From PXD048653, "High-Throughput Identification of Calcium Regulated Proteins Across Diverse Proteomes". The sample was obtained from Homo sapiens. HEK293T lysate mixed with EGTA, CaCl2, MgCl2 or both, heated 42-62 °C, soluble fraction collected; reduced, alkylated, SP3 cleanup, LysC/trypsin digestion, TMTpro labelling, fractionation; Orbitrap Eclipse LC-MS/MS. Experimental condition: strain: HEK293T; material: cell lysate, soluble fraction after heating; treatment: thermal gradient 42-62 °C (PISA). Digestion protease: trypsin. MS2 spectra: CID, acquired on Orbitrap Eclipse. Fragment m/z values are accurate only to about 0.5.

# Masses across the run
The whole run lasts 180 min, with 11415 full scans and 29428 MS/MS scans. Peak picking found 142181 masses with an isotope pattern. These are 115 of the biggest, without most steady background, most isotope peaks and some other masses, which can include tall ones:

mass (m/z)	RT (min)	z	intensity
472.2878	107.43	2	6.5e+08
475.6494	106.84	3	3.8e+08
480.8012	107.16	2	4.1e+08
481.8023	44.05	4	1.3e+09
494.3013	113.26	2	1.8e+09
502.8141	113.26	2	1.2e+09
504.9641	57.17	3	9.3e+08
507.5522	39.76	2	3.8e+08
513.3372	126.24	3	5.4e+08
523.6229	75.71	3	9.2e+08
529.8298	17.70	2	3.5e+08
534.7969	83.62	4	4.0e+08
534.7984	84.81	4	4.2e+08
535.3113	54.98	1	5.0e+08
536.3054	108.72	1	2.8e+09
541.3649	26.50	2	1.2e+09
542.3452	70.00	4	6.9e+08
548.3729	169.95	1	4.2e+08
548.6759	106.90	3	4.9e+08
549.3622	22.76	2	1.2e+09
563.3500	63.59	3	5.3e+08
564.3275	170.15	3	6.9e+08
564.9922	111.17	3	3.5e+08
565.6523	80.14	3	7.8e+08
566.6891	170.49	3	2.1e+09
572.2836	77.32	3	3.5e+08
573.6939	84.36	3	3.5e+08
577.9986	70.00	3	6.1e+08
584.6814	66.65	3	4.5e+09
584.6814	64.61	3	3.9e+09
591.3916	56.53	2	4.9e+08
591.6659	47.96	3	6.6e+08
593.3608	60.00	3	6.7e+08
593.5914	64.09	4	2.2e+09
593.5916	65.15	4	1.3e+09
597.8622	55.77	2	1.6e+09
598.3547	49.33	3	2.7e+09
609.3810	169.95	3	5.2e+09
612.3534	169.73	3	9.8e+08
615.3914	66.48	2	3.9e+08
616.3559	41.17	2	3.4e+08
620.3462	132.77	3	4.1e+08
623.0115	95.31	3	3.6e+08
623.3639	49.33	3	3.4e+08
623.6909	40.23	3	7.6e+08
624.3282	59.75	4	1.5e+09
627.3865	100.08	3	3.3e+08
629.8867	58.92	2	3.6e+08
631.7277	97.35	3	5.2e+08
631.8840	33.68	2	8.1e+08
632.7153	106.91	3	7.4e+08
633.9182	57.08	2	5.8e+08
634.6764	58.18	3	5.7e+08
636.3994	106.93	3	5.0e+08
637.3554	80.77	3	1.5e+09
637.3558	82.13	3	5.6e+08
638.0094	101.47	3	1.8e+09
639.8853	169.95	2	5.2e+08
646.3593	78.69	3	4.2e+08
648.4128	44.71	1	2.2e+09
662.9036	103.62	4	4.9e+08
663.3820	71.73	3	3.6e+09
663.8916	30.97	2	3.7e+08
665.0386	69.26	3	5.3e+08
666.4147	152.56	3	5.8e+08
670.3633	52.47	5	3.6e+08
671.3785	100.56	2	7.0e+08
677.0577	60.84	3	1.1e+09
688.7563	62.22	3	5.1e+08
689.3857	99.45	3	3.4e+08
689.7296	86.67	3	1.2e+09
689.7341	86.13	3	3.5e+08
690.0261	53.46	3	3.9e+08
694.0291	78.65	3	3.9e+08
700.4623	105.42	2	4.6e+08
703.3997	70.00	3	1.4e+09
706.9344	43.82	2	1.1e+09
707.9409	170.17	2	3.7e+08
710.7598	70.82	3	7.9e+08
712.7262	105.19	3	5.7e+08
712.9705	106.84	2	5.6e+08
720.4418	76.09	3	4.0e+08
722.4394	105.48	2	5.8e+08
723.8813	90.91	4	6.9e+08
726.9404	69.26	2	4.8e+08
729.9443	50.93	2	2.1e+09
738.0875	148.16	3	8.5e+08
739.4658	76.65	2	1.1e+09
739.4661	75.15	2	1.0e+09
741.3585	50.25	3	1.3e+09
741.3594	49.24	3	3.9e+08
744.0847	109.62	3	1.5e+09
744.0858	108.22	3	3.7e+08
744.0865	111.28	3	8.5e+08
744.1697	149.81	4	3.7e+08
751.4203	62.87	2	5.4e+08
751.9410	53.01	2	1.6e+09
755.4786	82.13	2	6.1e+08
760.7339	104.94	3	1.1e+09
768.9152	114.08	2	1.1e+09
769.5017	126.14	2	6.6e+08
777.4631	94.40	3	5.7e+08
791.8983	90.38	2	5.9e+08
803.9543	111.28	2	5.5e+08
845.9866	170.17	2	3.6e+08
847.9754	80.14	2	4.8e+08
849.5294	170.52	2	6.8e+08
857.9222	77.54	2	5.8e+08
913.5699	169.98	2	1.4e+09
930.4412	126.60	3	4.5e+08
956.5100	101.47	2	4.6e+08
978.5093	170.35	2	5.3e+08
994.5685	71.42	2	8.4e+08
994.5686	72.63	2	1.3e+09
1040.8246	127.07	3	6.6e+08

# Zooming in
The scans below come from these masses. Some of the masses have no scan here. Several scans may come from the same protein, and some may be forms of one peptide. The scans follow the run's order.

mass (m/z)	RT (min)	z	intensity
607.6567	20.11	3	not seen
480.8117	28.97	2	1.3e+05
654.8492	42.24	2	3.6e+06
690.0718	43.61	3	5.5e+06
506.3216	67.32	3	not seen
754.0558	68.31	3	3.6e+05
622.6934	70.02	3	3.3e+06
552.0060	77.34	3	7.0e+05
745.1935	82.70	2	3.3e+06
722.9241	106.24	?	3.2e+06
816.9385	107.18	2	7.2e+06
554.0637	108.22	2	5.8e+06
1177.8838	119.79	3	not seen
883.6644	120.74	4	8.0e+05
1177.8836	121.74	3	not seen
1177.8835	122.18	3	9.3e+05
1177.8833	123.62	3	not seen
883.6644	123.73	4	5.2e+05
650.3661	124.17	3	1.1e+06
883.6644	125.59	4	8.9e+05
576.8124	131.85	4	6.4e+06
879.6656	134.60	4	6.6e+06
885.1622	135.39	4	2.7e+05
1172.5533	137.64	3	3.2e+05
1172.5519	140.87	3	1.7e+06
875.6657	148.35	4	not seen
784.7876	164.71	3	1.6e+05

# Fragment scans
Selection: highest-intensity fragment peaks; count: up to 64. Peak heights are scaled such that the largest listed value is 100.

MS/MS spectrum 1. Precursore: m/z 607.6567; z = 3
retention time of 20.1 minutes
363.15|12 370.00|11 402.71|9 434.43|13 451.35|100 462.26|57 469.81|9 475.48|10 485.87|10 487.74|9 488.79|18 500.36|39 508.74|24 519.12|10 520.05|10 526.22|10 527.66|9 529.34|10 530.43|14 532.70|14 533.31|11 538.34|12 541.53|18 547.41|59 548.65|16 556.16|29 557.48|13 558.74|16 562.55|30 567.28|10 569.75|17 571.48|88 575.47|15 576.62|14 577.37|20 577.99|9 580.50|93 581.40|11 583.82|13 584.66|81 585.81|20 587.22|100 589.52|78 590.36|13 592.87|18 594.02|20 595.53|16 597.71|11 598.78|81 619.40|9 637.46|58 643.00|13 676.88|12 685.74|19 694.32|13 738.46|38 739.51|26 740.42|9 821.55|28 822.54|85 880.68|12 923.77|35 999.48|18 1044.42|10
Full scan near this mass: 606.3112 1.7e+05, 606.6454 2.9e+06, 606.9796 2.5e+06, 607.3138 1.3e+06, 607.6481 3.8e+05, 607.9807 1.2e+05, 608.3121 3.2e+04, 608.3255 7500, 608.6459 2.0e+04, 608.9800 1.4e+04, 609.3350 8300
Assignments: 451.35 [y1], 462.26 [b6 2+], 500.36 [y6 2+], 580.50 [y2], 581.40 [y2 isotope], 592.87 [b8 2+], 619.40 [y3-H2O], 637.46 [y3], 738.46 [y4], 822.54 [b5], 999.48 [y6]
Top candidate: [TMTpro]-ESTTVTC[Carbamidomethyl]TGEK[TMTpro] - 0.99

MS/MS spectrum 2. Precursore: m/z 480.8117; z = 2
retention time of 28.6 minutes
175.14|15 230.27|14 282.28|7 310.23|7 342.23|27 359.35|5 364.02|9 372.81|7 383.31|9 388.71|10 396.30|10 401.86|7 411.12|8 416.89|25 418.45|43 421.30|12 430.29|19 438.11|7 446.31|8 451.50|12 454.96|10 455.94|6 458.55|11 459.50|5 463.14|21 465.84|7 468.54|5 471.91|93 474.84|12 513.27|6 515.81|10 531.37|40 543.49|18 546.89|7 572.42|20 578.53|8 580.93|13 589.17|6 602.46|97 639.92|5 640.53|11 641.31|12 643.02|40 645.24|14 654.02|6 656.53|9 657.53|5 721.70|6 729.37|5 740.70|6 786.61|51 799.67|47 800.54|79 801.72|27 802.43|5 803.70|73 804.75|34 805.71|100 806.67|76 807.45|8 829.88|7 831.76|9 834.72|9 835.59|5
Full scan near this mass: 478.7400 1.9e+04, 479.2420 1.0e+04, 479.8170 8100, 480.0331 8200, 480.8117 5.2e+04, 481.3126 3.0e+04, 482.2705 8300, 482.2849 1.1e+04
Assignments: -
Top candidate: unidentified

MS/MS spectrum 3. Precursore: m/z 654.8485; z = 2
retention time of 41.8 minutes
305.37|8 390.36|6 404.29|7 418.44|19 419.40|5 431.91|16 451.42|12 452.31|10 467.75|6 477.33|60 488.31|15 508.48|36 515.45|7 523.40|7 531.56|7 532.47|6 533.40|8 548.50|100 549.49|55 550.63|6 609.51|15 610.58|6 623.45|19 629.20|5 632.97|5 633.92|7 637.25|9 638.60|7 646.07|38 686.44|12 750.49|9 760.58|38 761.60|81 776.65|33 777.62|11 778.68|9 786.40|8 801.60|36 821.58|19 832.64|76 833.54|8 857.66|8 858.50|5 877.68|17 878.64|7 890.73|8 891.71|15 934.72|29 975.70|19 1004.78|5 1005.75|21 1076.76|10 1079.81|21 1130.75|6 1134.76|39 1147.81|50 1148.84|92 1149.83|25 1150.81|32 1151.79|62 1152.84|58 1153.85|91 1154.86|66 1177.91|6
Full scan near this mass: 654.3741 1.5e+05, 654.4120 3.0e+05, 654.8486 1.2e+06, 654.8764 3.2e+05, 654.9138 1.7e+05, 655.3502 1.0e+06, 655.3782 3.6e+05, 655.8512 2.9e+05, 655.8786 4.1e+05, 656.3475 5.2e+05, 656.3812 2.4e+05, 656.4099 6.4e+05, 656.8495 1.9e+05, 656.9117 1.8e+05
Assignments: 477.33 [b2], 488.31 [y4], 646.07 [prec-H2O 2+], 750.49 [b4], 821.58 [b5], 832.64 [y7], 833.54 [y7 isotope], 934.72 [b6], 1005.75 [b7], 1134.76 [b8]
Top candidate: [TMTpro]-GDLC[Carbamidomethyl]ALAER - 0.90

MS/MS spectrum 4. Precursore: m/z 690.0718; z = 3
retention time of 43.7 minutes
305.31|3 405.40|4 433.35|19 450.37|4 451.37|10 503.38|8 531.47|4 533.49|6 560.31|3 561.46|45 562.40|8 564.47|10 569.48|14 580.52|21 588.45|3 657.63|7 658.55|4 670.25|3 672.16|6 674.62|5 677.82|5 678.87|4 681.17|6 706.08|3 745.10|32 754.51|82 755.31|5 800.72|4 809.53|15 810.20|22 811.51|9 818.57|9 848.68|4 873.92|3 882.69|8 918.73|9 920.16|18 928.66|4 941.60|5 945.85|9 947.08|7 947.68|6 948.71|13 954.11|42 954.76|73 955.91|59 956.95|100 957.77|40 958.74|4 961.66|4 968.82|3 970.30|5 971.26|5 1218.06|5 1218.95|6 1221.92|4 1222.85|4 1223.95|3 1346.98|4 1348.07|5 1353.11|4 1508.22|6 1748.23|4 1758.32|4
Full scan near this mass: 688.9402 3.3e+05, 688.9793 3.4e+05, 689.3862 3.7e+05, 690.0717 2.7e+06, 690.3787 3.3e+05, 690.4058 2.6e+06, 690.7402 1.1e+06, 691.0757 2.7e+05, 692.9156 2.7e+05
Assignments: 405.40 [a1], 433.35 [b1], 451.37 [y1], 533.49 [a2], 561.46 [b2], 562.40 [b2 isotope], 564.47 [y4 2+], 580.52 [y2], 657.63 [y5 2+], 706.08 [y6 2+], 745.10 [b7 2+], 754.51 [y7 2+], 800.72 [b8-H2O 2+], 809.53 [b8 2+ or y8-H2O 2+], 818.57 [y8 2+], 941.60 [b5]
Top candidate: [TMTpro]-QQPPWK[TMTpro]DEK[TMTpro] - 0.99

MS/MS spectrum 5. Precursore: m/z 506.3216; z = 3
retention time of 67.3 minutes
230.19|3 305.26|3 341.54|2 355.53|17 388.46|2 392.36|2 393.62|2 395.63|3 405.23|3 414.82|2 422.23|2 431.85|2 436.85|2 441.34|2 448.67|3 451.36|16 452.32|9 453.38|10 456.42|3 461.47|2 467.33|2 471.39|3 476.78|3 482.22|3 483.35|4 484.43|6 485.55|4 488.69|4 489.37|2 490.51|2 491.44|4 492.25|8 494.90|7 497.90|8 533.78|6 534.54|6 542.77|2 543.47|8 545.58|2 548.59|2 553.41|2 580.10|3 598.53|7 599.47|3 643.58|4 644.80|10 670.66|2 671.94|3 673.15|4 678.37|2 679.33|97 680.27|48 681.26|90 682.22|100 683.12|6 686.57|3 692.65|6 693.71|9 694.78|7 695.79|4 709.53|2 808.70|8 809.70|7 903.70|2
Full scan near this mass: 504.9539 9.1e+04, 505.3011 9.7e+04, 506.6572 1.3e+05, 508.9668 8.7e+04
Assignments: 355.53 [b3 2+], 451.36 [y1], 553.41 [b2], 598.53 [y2], 599.47 [y2 isotope], 681.26 [a3], 693.71 [y3-H2O], 709.53 [b3], 808.70 [y4]
Top candidate: [TMTpro]-FTRPLFK[TMTpro] - 0.40

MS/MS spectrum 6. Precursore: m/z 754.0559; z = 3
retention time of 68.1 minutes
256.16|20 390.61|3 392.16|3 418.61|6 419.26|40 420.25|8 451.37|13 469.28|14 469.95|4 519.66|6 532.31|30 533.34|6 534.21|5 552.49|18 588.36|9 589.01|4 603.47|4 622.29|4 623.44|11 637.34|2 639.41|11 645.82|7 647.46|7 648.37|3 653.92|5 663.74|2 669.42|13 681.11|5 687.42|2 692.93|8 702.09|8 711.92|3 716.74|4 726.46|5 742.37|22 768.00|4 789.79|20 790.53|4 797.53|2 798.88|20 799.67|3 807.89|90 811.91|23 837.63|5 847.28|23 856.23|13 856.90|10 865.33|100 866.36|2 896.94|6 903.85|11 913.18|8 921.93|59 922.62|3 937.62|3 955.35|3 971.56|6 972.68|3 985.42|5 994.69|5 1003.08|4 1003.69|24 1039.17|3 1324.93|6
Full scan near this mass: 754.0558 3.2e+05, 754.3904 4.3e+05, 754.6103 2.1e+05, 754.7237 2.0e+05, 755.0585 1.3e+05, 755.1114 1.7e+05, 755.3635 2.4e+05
Assignments: 256.16 [b3], 419.26 [b4], 420.25 [b4 isotope], 451.37 [y1], 469.28 [y6 2+], 532.31 [b5], 533.34 [b5 isotope], 552.49 [y2], 588.36 [y8 2+], 639.41 [y3], 647.46 [b6], 648.37 [b6 isotope], 669.42 [y15 3+], 726.46 [y4], 768.00 [b14 2+], 807.89 [y12 2+], 865.33 [y13 2+], 921.93 [y14 2+], 937.62 [y6], 971.56 [b9], 972.68 [b9 isotope], 1003.08 [y15 2+]
Top candidate: [Acetyl]-AAAYLDPNLNHTPNSSTK[TMTpro] - 0.99

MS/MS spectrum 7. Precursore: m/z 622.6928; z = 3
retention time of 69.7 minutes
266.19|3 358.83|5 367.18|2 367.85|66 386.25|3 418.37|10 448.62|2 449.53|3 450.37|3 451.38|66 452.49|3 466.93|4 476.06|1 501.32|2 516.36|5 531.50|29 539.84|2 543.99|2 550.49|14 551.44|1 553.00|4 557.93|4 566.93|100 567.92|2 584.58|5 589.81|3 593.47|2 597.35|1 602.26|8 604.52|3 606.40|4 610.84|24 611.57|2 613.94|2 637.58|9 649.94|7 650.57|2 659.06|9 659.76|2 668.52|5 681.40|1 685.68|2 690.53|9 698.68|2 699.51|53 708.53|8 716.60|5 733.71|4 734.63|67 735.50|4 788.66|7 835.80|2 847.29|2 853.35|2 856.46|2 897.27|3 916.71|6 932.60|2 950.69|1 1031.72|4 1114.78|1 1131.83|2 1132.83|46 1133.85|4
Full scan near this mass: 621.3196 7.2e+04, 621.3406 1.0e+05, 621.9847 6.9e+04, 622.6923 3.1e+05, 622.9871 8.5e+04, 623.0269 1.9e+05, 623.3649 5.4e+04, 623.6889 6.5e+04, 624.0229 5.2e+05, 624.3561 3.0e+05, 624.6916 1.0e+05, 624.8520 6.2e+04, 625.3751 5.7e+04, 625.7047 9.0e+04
Assignments: 367.85 [y4 2+], 418.37 [b1 or y5 2+], 451.38 [y1], 452.49 [y1 isotope], 466.93 [y6-H2O 2+], 516.36 [b6 2+], 531.50 [b2], 550.49 [y2], 551.44 [y2 isotope], 557.93 [b7-H2O 2+], 566.93 [b7 2+], 610.84 [y8-H2O 2+], 637.58 [y3], 649.94 [b9-H2O 2+], 659.06 [b9 2+], 668.52 [y9 2+], 699.51 [b10-H2O 2+], 708.53 [b10 2+], 734.63 [y4], 735.50 [y4 isotope], 788.66 [b4], 916.71 [b5], 950.69 [y6], 1031.72 [b6], 1132.83 [b7], 1133.85 [b7 isotope]
Top candidate: [TMTpro]-ILPC[Carbamidomethyl]QDTPSVK[TMTpro] - 0.99

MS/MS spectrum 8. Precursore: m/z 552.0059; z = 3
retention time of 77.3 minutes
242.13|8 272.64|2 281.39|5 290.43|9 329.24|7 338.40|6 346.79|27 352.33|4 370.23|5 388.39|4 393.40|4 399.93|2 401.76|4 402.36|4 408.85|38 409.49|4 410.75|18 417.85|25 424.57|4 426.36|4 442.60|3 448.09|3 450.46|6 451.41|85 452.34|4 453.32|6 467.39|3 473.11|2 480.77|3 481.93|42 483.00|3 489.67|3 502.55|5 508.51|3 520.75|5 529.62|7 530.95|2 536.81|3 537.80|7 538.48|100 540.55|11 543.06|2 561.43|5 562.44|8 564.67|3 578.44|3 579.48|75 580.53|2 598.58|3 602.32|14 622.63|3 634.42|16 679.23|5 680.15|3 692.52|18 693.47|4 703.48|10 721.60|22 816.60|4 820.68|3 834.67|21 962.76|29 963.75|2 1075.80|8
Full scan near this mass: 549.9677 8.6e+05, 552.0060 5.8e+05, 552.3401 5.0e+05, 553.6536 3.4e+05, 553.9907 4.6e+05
Assignments: 290.43 [y2 2+], 346.79 [y3 2+], 408.85 [b5-H2O 2+], 410.75 [y4 2+], 417.85 [b5 2+], 451.41 [y1], 452.34 [y1 isotope], 467.39 [y5 2+], 481.93 [b6 2+], 538.48 [b7 2+], 562.44 [y2-NH3], 579.48 [y2], 580.53 [y2 isotope], 602.32 [b8 2+ or y8-H2O 2+], 634.42 [b3], 692.52 [y3], 693.47 [y3 isotope], 703.48 [b4-H2O], 721.60 [b4], 820.68 [y4], 834.67 [b5], 962.76 [b6], 963.75 [b6 isotope], 1075.80 [b7]
Top candidate: [TMTpro]-ESLSLQLQK[TMTpro] - 0.99

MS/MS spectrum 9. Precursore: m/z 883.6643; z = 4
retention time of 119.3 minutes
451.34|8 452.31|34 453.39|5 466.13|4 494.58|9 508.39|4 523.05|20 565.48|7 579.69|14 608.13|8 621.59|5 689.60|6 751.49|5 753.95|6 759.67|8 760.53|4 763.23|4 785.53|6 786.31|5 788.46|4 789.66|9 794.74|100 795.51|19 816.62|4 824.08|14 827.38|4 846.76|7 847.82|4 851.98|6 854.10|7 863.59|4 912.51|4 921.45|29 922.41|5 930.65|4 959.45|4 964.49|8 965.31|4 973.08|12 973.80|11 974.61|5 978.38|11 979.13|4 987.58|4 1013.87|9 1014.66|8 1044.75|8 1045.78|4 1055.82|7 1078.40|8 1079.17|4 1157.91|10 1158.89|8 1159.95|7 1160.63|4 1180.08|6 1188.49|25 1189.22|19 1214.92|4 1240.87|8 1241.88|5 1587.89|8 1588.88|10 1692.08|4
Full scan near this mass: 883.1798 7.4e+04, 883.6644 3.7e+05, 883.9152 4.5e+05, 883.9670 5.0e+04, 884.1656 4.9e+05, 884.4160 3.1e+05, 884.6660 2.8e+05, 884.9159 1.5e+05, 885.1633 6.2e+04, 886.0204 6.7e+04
Assignments: 452.31 [b1], 453.39 [b1 isotope], 494.58 [b8 2+], 508.39 [y4], 523.05 [b9 2+], 565.48 [y5], 579.69 [b10 2+], 759.67 [b4], 760.53 [b4 isotope], 789.66 [b14 2+], 794.74 [y15 2+], 816.62 [b5], 930.65 [b7], 964.49 [b18-H2O 2+], 973.08 [b18 2+], 978.38 [y19 2+], 987.58 [b8], 1013.87 [y20 2+], 1044.75 [b9], 1045.78 [b9 isotope], 1078.40 [y21 2+], 1157.91 [b10], 1158.89 [b10 isotope], 1188.49 [y23 2+], 1214.92 [b11], 1587.89 [y15], 1588.88 [y15 isotope], 1692.08 [b15]
Top candidate: [TMTpro]-FPPLGGGGGIGYEANPGVPPATMSGSM[Oxidation]M[Oxidation]GSDMR - 0.30; else [TMTpro]-FPPLGGGGGIGYEANPGVPPATM[Oxidation]SGSMM[Oxidation]GSDMR - 0.20; else [TMTpro]-FPPLGGGGGIGYEANPGVPPATM[Oxidation]SGSM[Oxidation]MGSDMR - 0.15; else [TMTpro]-FPPLGGGGGIGYEANPGVPPATMSGSM[Oxidation]MGSDM[Oxidation]R - 0.10

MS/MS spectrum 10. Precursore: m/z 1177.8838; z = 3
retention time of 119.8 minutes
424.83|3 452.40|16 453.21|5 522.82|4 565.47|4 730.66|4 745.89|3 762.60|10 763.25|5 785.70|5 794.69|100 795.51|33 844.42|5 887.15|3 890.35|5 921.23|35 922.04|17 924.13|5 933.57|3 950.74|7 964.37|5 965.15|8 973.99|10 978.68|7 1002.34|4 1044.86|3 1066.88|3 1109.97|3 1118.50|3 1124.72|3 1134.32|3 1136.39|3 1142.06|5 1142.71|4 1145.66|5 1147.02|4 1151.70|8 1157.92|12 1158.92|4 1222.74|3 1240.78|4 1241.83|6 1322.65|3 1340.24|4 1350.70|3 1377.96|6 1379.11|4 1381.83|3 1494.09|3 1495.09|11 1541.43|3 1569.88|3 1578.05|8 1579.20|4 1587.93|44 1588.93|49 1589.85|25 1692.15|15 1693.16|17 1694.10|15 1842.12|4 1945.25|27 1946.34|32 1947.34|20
Assignments: 452.40 [b1], 453.21 [b1 isotope], 565.47 [y5], 794.69 [y15 2+], 921.23 [y18 2+], 964.37 [b18-H2O 2+], 1044.86 [b9], 1157.92 [b10], 1158.92 [b10 isotope], 1322.65 [y12], 1377.96 [b12], 1379.11 [b12 isotope], 1569.88 [y15-H2O], 1578.05 [b14], 1579.20 [b14 isotope], 1587.93 [y15], 1588.93 [y15 isotope], 1692.15 [b15], 1693.16 [b15 isotope], 1945.25 [b18], 1946.34 [b18 isotope]
Top candidate: [TMTpro]-FPPLGGGGGIGYEANPGVPPATM[Oxidation]SGSMM[Oxidation]GSDMR - 0.25; else [TMTpro]-FPPLGGGGGIGYEANPGVPPATM[Oxidation]SGSM[Oxidation]MGSDMR - 0.20; else [TMTpro]-FPPLGGGGGIGYEANPGVPPATMSGSM[Oxidation]M[Oxidation]GSDMR - 0.20; else [TMTpro]-FPPLGGGGGIGYEANPGVPPATM[Oxidation]SGSMMGSDM[Oxidation]R - 0.10

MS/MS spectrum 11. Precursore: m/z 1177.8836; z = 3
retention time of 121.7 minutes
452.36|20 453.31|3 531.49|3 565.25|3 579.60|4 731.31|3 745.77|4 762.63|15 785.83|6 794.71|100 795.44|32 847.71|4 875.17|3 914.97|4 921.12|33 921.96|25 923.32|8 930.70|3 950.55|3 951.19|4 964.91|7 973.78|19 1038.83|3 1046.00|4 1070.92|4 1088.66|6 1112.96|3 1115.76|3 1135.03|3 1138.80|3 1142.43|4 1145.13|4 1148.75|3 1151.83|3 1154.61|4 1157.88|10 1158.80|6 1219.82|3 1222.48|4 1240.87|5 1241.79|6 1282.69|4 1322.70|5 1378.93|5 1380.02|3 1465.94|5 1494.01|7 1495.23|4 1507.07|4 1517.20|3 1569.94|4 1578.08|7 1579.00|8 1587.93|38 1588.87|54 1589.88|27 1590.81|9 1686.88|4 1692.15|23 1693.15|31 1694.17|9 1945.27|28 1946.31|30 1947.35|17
Assignments: 452.36 [b1], 453.31 [b1 isotope], 531.49 [b2-H2O], 794.71 [y15 2+], 921.12 [y18 2+], 930.70 [b7], 1157.88 [b10], 1158.80 [b10 isotope], 1322.70 [y12], 1507.07 [b13], 1578.08 [b14], 1579.00 [b14 isotope], 1587.93 [y15], 1686.88 [y16], 1692.15 [b15], 1945.27 [b18], 1946.31 [b18 isotope]
Top candidate: [TMTpro]-FPPLGGGGGIGYEANPGVPPATMSGSM[Oxidation]M[Oxidation]GSDMR - 0.25; else [TMTpro]-FPPLGGGGGIGYEANPGVPPATM[Oxidation]SGSMM[Oxidation]GSDMR - 0.25; else [TMTpro]-FPPLGGGGGIGYEANPGVPPATM[Oxidation]SGSM[Oxidation]MGSDMR - 0.20; else [TMTpro]-FPPLGGGGGIGYEANPGVPPATMSGSM[Oxidation]MGSDM[Oxidation]R - 0.05

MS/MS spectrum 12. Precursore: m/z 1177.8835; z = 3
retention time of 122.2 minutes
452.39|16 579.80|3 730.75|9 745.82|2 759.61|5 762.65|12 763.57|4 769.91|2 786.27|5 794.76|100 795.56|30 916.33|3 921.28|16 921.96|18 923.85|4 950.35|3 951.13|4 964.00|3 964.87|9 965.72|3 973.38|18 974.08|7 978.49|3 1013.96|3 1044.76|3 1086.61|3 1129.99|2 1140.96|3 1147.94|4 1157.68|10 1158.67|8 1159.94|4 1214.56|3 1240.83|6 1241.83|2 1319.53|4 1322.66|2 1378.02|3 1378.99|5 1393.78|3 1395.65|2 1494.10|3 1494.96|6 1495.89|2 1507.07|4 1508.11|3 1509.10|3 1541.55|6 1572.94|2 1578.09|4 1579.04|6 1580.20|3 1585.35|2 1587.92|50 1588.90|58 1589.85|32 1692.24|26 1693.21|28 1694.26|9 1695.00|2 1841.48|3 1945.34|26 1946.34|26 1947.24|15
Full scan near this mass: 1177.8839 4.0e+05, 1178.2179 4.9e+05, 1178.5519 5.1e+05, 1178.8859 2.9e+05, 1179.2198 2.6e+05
Assignments: 452.39 [b1], 759.61 [b4], 794.76 [y15 2+], 921.28 [y18 2+], 923.85 [b17 2+], 973.38 [b18 2+], 1044.76 [b9], 1157.68 [b10], 1158.67 [b10 isotope], 1159.94 [y22 2+], 1322.66 [y12], 1378.02 [b12], 1393.78 [y13], 1507.07 [b13], 1508.11 [b13 isotope], 1578.09 [b14], 1587.92 [y15], 1588.90 [y15 isotope], 1692.24 [b15], 1693.21 [b15 isotope], 1945.34 [b18], 1946.34 [b18 isotope]
Top candidate: [TMTpro]-FPPLGGGGGIGYEANPGVPPATM[Oxidation]SGSM[Oxidation]MGSDMR - 0.20; else [TMTpro]-FPPLGGGGGIGYEANPGVPPATM[Oxidation]SGSMM[Oxidation]GSDMR - 0.15; else [TMTpro]-FPPLGGGGGIGYEANPGVPPATM[Oxidation]SGSMMGSDM[Oxidation]R - 0.15; else [TMTpro]-FPPLGGGGGIGYEANPGVPPATMSGSM[Oxidation]M[Oxidation]GSDMR - 0.15

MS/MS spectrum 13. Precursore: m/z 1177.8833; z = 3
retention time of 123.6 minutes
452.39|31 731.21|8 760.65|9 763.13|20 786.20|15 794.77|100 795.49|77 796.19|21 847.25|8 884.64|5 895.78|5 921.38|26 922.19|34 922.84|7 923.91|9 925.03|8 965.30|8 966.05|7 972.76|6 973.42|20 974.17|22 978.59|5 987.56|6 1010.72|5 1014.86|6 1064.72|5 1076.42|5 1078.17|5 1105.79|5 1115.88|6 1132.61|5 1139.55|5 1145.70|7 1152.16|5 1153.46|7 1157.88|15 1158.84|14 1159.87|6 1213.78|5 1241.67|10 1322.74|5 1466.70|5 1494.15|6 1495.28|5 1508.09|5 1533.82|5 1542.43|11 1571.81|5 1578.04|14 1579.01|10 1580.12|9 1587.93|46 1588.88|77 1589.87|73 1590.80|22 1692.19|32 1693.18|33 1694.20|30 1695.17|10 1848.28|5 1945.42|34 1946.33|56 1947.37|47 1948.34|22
Assignments: 452.39 [b1], 794.77 [y15 2+], 921.38 [y18 2+], 923.91 [b17 2+], 973.42 [b18 2+], 1078.17 [y21 2+], 1105.79 [b21 2+], 1157.88 [b10], 1158.84 [b10 isotope], 1322.74 [y12], 1578.04 [b14], 1579.01 [b14 isotope], 1587.93 [y15], 1692.19 [b15], 1693.18 [b15 isotope], 1945.42 [b18]
Top candidate: [TMTpro]-FPPLGGGGGIGYEANPGVPPATMSGSM[Oxidation]M[Oxidation]GSDMR - 0.20; else [TMTpro]-FPPLGGGGGIGYEANPGVPPATMSGSM[Oxidation]MGSDM[Oxidation]R - 0.15; else [TMTpro]-FPPLGGGGGIGYEANPGVPPATM[Oxidation]SGSM[Oxidation]MGSDMR - 0.15; else [TMTpro]-FPPLGGGGGIGYEANPGVPPATMSGSMM[Oxidation]GSDM[Oxidation]R - 0.15

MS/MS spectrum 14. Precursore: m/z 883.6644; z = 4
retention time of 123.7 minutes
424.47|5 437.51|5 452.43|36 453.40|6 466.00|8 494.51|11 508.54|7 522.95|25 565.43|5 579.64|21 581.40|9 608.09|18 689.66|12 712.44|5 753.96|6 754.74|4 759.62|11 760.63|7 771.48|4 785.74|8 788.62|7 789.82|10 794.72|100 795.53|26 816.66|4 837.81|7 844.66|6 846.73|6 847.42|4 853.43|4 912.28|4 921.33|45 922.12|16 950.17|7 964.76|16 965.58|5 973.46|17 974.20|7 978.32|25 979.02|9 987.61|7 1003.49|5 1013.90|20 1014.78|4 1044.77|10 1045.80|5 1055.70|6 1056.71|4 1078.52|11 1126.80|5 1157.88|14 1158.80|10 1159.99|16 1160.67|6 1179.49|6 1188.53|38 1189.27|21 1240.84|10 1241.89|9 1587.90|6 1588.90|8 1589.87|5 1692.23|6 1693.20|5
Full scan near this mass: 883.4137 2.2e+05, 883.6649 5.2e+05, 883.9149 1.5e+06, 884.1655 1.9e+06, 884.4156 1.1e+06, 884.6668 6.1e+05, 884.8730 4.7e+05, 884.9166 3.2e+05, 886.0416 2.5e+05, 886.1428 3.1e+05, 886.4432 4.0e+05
Assignments: 424.47 [a1], 452.43 [b1], 453.40 [b1 isotope], 494.51 [b8 2+], 508.54 [y4], 522.95 [b9 2+], 565.43 [y5], 579.64 [b10 2+], 608.09 [b11 2+], 689.66 [b12 2+], 712.44 [y6], 759.62 [b4], 788.62 [a5], 789.82 [b14 2+], 794.72 [y15 2+], 816.66 [b5], 921.33 [y18 2+], 973.46 [b18 2+], 978.32 [y19 2+], 987.61 [b8], 1003.49 [y9], 1013.90 [y20 2+], 1044.77 [b9], 1045.80 [b9 isotope], 1157.88 [b10], 1158.80 [b10 isotope], 1587.90 [y15]
Top candidate: [TMTpro]-FPPLGGGGGIGYEANPGVPPATMSGSM[Oxidation]M[Oxidation]GSDMR - 0.30; else [TMTpro]-FPPLGGGGGIGYEANPGVPPATMSGSM[Oxidation]MGSDM[Oxidation]R - 0.20; else [TMTpro]-FPPLGGGGGIGYEANPGVPPATM[Oxidation]SGSMM[Oxidation]GSDMR - 0.15; else [TMTpro]-FPPLGGGGGIGYEANPGVPPATM[Oxidation]SGSMMGSDM[Oxidation]R - 0.10

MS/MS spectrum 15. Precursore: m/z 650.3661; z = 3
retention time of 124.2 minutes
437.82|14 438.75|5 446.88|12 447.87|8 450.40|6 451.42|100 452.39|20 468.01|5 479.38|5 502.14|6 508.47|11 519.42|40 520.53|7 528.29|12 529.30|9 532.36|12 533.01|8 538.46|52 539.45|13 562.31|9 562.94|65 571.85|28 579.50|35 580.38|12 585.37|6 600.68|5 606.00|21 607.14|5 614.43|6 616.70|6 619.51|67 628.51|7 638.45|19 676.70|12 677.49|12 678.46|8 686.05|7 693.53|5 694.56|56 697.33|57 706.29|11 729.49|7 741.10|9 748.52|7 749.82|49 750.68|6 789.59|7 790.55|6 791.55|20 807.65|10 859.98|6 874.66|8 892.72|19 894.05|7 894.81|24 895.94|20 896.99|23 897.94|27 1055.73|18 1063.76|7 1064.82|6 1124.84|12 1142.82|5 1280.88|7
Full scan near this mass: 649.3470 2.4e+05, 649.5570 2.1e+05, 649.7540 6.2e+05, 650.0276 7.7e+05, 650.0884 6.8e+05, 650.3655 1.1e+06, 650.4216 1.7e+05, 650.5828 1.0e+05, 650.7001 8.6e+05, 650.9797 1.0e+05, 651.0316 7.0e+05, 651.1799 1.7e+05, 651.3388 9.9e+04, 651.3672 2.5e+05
Assignments: 446.88 [b5 2+], 451.42 [y1], 519.42 [b6-H2O 2+], 528.29 [b6 2+], 562.94 [b7-H2O 2+], 571.85 [b7 2+], 579.50 [y2], 580.38 [y2 isotope], 619.51 [b8-H2O 2+], 628.51 [b8 2+], 686.05 [b9 2+], 694.56 [y3], 749.82 [y10 2+ or b10 2+], 789.59 [y4-H2O], 791.55 [b4], 807.65 [y4], 874.66 [b5-H2O], 892.72 [b5], 1055.73 [b6], 1142.82 [b7]
Top candidate: [TMTpro]-FPEITYSLDQK[TMTpro] - 0.99

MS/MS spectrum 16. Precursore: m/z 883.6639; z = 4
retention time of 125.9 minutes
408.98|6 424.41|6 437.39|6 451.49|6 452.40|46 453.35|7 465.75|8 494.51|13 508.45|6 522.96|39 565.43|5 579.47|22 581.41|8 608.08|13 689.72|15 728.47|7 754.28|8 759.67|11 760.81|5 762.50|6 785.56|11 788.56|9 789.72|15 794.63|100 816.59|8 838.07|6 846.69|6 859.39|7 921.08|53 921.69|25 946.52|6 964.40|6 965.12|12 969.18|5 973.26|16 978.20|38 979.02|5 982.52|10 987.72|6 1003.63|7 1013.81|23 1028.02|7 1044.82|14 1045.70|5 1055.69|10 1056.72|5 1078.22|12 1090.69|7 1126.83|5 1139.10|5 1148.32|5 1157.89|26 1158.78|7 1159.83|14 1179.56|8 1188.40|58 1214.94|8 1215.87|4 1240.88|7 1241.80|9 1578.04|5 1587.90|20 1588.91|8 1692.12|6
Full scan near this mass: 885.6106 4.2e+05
Assignments: 424.41 [a1], 437.39 [y3], 452.40 [b1], 453.35 [b1 isotope], 494.51 [b8 2+], 522.96 [b9 2+], 579.47 [b10 2+], 581.41 [y5], 608.08 [b11 2+], 689.72 [b12 2+], 728.47 [y6], 759.67 [b4], 760.81 [b4 isotope], 789.72 [b14 2+], 794.63 [y15 2+], 816.59 [b5], 859.39 [y7], 921.08 [y18 2+], 946.52 [y8], 964.40 [b18-H2O 2+], 969.18 [y19-H2O 2+], 973.26 [b18 2+], 978.20 [y19 2+], 987.72 [b8], 1003.63 [y9], 1013.81 [y20 2+], 1044.82 [b9], 1045.70 [b9 isotope], 1078.22 [y21 2+], 1090.69 [y10], 1157.89 [b10], 1158.78 [b10 isotope], 1159.83 [y22 2+], 1188.40 [y23 2+], 1214.94 [b11], 1215.87 [b11 isotope], 1578.04 [b14], 1587.90 [y15], 1588.91 [y15 isotope], 1692.12 [b15]
Top candidate: [TMTpro]-FPPLGGGGGIGYEANPGVPPATMSGSMM[Oxidation]GSDM[Oxidation]R - 0.50; else [TMTpro]-FPPLGGGGGIGYEANPGVPPATMSGSM[Oxidation]M[Oxidation]GSDMR - 0.35; else [TMTpro]-FPPLGGGGGIGYEANPGVPPATMSGSM[Oxidation]MGSDM[Oxidation]R - 0.15

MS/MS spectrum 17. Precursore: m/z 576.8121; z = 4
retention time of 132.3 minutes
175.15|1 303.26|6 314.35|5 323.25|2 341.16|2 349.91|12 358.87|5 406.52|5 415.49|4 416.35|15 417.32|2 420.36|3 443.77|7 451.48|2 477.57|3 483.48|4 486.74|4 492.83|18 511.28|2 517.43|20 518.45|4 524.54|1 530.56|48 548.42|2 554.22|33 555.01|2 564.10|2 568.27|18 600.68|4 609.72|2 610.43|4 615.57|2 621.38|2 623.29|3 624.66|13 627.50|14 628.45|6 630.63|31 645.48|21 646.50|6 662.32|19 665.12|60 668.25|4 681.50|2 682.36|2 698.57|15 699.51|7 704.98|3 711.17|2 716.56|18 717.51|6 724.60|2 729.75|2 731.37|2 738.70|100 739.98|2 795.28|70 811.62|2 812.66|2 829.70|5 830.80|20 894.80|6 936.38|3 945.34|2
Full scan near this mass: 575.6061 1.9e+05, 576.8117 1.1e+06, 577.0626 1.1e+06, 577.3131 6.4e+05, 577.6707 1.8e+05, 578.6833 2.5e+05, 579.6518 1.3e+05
Assignments: 303.26 [y2], 323.25 [y5 2+], 358.87 [y6 2+], 416.35 [y3], 417.32 [y3 isotope], 420.36 [b1], 517.43 [y4], 518.45 [y4 isotope], 610.43 [y10 2+], 627.50 [y5-H2O], 645.48 [y5], 646.50 [y5 isotope], 665.12 [b9 2+], 698.57 [y6-H2O], 716.56 [y6], 717.51 [y6 isotope], 738.70 [b10 2+], 795.28 [b11 2+], 811.62 [y7-H2O], 812.66 [y7-H2O isotope], 829.70 [y7], 830.80 [b12 2+], 894.80 [b13 2+]
Top candidate: [TMTpro]-DLSSHQLNEFLAQTLQR - 0.99

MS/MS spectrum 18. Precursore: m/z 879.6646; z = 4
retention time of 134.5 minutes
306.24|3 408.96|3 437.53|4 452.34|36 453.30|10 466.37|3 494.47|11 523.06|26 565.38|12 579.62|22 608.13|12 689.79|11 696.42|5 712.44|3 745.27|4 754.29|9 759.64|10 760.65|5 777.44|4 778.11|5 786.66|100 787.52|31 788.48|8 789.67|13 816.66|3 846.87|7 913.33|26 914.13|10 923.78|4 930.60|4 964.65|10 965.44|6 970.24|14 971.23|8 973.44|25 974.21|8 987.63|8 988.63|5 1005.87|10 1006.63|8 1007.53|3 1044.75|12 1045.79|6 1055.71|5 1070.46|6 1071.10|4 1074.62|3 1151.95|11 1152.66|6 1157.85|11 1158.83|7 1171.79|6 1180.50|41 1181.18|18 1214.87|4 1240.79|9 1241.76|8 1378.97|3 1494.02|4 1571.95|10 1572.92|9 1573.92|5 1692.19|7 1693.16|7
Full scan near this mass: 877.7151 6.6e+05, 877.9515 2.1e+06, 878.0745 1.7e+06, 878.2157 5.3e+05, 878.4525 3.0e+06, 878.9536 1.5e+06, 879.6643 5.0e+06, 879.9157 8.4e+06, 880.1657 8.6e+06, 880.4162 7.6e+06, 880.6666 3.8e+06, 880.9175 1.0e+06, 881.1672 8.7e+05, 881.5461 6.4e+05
Assignments: 306.24 [y2], 452.34 [b1], 453.30 [b1 isotope], 494.47 [b8 2+], 523.06 [b9 2+], 565.38 [y5], 579.62 [b10 2+], 608.13 [b11 2+], 696.42 [y6], 754.29 [b13 2+], 759.64 [b4], 760.65 [b4 isotope], 786.66 [y15 2+], 789.67 [b14 2+], 816.66 [b5], 913.33 [y18 2+], 923.78 [b17 2+], 930.60 [b7], 970.24 [y19 2+], 973.44 [b18 2+], 987.63 [b8], 988.63 [b8 isotope], 1005.87 [y20 2+], 1044.75 [b9], 1045.79 [b9 isotope], 1151.95 [y22 2+], 1157.85 [b10], 1158.83 [b10 isotope], 1214.87 [b11], 1571.95 [y15], 1572.92 [y15 isotope]
Top candidate: [TMTpro]-FPPLGGGGGIGYEANPGVPPATM[Oxidation]SGSMMGSDMR - 0.90

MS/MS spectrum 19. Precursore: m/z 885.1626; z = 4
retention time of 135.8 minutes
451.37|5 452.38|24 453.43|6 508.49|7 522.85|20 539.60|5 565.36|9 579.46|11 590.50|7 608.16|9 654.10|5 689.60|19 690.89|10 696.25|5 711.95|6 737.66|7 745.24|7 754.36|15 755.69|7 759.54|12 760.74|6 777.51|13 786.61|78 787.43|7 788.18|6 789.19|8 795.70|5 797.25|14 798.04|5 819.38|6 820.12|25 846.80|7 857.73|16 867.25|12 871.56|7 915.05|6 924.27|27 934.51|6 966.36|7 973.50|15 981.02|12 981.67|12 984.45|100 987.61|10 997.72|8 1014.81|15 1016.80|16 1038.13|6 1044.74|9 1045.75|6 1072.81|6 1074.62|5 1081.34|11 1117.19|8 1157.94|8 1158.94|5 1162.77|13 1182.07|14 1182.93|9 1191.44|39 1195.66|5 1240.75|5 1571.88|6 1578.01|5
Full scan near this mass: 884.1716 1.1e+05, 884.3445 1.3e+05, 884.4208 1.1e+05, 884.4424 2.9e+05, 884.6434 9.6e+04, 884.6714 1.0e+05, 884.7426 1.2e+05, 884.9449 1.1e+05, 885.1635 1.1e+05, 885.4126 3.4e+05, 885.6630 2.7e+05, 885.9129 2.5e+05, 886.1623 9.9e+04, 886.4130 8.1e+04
Assignments: -
Top candidate: unidentified

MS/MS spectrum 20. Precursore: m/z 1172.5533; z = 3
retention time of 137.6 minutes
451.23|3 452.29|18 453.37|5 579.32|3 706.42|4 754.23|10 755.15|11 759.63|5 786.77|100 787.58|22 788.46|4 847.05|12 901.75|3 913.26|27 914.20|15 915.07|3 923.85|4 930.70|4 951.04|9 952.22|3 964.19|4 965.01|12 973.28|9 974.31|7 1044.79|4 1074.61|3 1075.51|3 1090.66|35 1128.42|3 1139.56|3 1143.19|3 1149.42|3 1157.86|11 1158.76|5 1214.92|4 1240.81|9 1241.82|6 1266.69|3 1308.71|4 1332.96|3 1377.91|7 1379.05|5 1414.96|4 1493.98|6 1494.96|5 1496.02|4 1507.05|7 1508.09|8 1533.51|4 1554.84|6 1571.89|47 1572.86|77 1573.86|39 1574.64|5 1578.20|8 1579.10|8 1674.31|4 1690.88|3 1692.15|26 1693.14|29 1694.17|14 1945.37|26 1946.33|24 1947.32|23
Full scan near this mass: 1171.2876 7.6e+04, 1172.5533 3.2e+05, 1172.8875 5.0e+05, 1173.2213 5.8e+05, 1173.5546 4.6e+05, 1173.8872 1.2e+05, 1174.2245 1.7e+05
Assignments: 452.29 [b1], 453.37 [b1 isotope], 754.23 [b13 2+], 759.63 [b4], 786.77 [y15 2+], 913.26 [y18 2+], 923.85 [b17 2+], 930.70 [b7], 964.19 [b18-H2O 2+], 973.28 [b18 2+], 1044.79 [b9], 1157.86 [b10], 1158.76 [b10 isotope], 1214.92 [b11], 1507.05 [b13], 1508.09 [b13 isotope], 1554.84 [y15-NH3], 1571.89 [y15], 1578.20 [b14], 1579.10 [b14 isotope], 1692.15 [b15], 1693.14 [b15 isotope], 1945.37 [b18], 1946.33 [b18 isotope]
Top candidate: [TMTpro]-FPPLGGGGGIGYEANPGVPPATM[Oxidation]SGSMMGSDMR - 0.25; else [TMTpro]-FPPLGGGGGIGYEANPGVPPATMSGSM[Oxidation]MGSDMR - 0.20; else [TMTpro]-FPPLGGGGGIGYEANPGVPPATMSGSMM[Oxidation]GSDMR - 0.20; else [TMTpro]-FPPLGGGGGIGYEANPGVPPATMSGSMMGSDM[Oxidation]R - 0.20

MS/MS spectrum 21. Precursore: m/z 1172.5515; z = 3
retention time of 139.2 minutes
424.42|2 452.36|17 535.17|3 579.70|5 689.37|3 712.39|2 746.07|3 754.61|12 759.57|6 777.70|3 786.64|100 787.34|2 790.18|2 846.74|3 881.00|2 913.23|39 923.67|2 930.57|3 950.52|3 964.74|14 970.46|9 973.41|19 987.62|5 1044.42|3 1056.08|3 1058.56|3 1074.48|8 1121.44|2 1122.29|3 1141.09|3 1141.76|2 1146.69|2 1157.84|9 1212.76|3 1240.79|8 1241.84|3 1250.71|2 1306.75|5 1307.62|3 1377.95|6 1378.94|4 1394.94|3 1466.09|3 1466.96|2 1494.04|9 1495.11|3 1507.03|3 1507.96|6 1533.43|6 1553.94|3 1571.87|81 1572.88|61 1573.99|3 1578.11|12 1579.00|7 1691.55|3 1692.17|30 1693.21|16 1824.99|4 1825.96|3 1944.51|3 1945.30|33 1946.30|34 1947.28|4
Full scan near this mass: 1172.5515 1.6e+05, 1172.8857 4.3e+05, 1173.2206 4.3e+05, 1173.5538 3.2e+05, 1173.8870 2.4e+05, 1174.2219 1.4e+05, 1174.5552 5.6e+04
Assignments: 424.42 [a1], 452.36 [b1], 712.39 [y6], 759.57 [b4], 786.64 [y15 2+], 913.23 [y18 2+], 923.67 [b17 2+], 930.57 [y8], 973.41 [b18 2+], 987.62 [y9], 1074.48 [y10], 1157.84 [b10], 1306.75 [y12], 1307.62 [y12 isotope], 1377.95 [b12], 1378.94 [b12 isotope], 1507.03 [b13], 1553.94 [y15-H2O], 1571.87 [y15], 1572.88 [y15 isotope], 1578.11 [b14], 1579.00 [b14 isotope], 1692.17 [b15], 1693.21 [b15 isotope], 1824.99 [y18], 1825.96 [y18 isotope], 1945.30 [b18], 1946.30 [b18 isotope]
Top candidate: [TMTpro]-FPPLGGGGGIGYEANPGVPPATMSGSMM[Oxidation]GSDMR - 0.40; else [TMTpro]-FPPLGGGGGIGYEANPGVPPATMSGSMMGSDM[Oxidation]R - 0.35; else [TMTpro]-FPPLGGGGGIGYEANPGVPPATMSGSM[Oxidation]MGSDMR - 0.10

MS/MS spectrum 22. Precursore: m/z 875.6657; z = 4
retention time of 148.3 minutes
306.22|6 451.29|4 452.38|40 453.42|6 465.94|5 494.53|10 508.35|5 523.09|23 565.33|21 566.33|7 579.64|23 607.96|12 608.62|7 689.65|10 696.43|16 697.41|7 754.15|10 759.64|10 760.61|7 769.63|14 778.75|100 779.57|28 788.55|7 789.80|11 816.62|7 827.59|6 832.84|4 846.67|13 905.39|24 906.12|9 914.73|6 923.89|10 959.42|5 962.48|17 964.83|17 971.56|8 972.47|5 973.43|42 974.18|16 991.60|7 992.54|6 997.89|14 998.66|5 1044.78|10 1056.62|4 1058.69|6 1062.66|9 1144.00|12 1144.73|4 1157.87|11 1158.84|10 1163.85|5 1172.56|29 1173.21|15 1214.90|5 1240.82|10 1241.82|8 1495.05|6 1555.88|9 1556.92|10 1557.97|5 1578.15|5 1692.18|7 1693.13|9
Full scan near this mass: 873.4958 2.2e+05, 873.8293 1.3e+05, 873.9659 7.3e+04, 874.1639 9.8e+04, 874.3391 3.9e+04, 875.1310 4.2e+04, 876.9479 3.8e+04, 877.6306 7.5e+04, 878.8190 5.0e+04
Relative to scan 18, this peptide measures about 16.00 Da lighter. Recurring here: that scan's b11, b11 2+, b13 2+, b17 2+, b18 2+, y2, y5 and y6. Shifted by that mass, divided by the ion's charge: that scan's y15 to 1555.88, y15 2+ to 778.75, y18 2+ to 905.39, y20 2+ to 997.89.
Assignments: 306.22 [y2], 452.38 [b1], 453.42 [b1 isotope], 465.94 [b7 2+], 494.53 [b8 2+], 508.35 [y4], 523.09 [b9 2+], 565.33 [y5], 566.33 [y5 isotope], 579.64 [b10 2+], 607.96 [b11 2+], 689.65 [b12 2+], 696.43 [y6], 697.41 [y6 isotope], 754.15 [b13 2+], 759.64 [b4], 778.75 [y15 2+], 816.62 [b5], 827.59 [y7], 846.67 [b15 2+], 905.39 [y18 2+], 914.73 [b17-H2O 2+], 923.89 [b17 2+], 971.56 [y9], 972.47 [y9 isotope], 973.43 [b18 2+], 997.89 [y20 2+], 1044.78 [b9], 1157.87 [b10], 1158.84 [b10 isotope], 1214.90 [b11], 1555.88 [y15], 1556.92 [y15 isotope], 1578.15 [b14], 1692.18 [b15], 1693.13 [b15 isotope]
Top candidate: [TMTpro]-FPPLGGGGGIGYEANPGVPPATMSGSMMGSDMR - 0.99

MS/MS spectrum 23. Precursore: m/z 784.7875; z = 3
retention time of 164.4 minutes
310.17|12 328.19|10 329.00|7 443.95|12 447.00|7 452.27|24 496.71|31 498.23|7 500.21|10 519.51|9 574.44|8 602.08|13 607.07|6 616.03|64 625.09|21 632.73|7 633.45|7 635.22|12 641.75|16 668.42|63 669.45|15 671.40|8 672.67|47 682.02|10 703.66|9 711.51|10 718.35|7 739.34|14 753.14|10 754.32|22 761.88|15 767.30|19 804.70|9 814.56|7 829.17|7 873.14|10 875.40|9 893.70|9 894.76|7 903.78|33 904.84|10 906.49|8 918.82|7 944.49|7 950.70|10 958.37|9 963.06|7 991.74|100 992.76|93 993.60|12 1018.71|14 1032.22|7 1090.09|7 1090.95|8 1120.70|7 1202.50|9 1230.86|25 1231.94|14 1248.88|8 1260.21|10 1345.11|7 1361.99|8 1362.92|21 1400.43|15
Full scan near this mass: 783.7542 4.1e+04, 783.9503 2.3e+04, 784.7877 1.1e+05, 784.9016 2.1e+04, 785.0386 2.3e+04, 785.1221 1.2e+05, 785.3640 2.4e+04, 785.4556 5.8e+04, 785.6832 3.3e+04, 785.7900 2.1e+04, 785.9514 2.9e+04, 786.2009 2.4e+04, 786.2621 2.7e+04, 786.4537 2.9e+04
Assignments: 496.71 [y9 2+], 500.21 [y4], 519.51 [b2], 574.44 [y16 3+ or b8 2+], 616.03 [b9-H2O 2+], 625.09 [b9 2+], 632.73 [b3], 668.42 [y6], 669.45 [y6 isotope], 672.67 [b10-H2O 2+], 703.66 [b4], 804.70 [b5], 903.78 [b6], 904.84 [b6 isotope], 991.74 [y9], 1018.71 [b7], 1090.09 [b18 2+], 1230.86 [b9-H2O], 1231.94 [b9-H2O isotope], 1248.88 [b9], 1361.99 [b10]
Top candidate: [TMTpro]-TLLATVDETIPLLPASTHR - 0.99

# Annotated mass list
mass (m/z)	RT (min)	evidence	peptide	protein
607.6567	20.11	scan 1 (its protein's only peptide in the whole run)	[TMTpro]-ESTTVTC[Carbamidomethyl]TGEK[TMTpro]	PHF3 (rests on one peptide)
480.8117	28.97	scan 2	no label	-
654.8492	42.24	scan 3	[TMTpro]-GDLC[Carbamidomethyl]ALAER	BLOC1S3
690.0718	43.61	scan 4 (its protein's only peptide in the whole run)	[TMTpro]-QQPPWK[TMTpro]DEK[TMTpro]	CRTC3 (rests on one peptide)
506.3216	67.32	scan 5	[TMTpro]-FTRPLFK[TMTpro] (only a guess)	LTA4H, if the peptide is right
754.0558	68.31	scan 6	[Acetyl]-AAAYLDPNLNHTPNSSTK[TMTpro]	PTK2
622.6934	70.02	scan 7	[TMTpro]-ILPC[Carbamidomethyl]QDTPSVK[TMTpro]	LTA4H
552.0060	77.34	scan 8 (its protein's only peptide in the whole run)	[TMTpro]-ESLSLQLQK[TMTpro]	PCNT (rests on one peptide)
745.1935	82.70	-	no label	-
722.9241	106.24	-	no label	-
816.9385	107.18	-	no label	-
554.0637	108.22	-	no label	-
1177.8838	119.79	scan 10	[TMTpro]-FPPLGGGGGIGYEANPGVPPATM[Oxidation]SGSMM[Oxidation]GSDMR (only a guess)	SFPQ, if the peptide is right
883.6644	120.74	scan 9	[TMTpro]-FPPLGGGGGIGYEANPGVPPATMSGSM[Oxidation]M[Oxidation]GSDMR (only a guess)	SFPQ, if the peptide is right
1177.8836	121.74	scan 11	[TMTpro]-FPPLGGGGGIGYEANPGVPPATMSGSM[Oxidation]M[Oxidation]GSDMR (only a guess)	SFPQ, if the peptide is right
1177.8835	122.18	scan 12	[TMTpro]-FPPLGGGGGIGYEANPGVPPATM[Oxidation]SGSM[Oxidation]MGSDMR (only a guess)	SFPQ, if the peptide is right
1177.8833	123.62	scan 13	[TMTpro]-FPPLGGGGGIGYEANPGVPPATMSGSM[Oxidation]M[Oxidation]GSDMR (only a guess)	SFPQ, if the peptide is right
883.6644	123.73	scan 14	[TMTpro]-FPPLGGGGGIGYEANPGVPPATMSGSM[Oxidation]M[Oxidation]GSDMR (only a guess)	SFPQ, if the peptide is right
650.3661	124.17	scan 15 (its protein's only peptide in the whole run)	[TMTpro]-FPEITYSLDQK[TMTpro]	ARSK (rests on one peptide)
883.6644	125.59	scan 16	[TMTpro]-FPPLGGGGGIGYEANPGVPPATMSGSMM[Oxidation]GSDM[Oxidation]R (site uncertain)	SFPQ
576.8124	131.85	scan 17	[TMTpro]-DLSSHQLNEFLAQTLQR	LTA4H
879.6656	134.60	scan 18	[TMTpro]-FPPLGGGGGIGYEANPGVPPATM[Oxidation]SGSMMGSDMR	SFPQ
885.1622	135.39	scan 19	no label	-
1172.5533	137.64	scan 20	[TMTpro]-FPPLGGGGGIGYEANPGVPPATM[Oxidation]SGSMMGSDMR (site uncertain)	SFPQ
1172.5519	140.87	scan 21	[TMTpro]-FPPLGGGGGIGYEANPGVPPATMSGSMM[Oxidation]GSDMR (site uncertain)	SFPQ
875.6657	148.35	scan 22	[TMTpro]-FPPLGGGGGIGYEANPGVPPATMSGSMMGSDMR	SFPQ
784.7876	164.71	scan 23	[TMTpro]-TLLATVDETIPLLPASTHR	PTK2

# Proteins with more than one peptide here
- Scans 6 and 23: 2 peptides of Focal adhesion kinase 1 (PTK2, Q05397). These scans cover residues 2-19 and 963-981 of its 1052 residues.
- Scans 7 and 17: 2 peptides of Leukotriene A-4 hydrolase (LTA4H, P09960). These scans cover residues 144-154 and 494-510 of its 611 residues. Scan 5 may belong here too.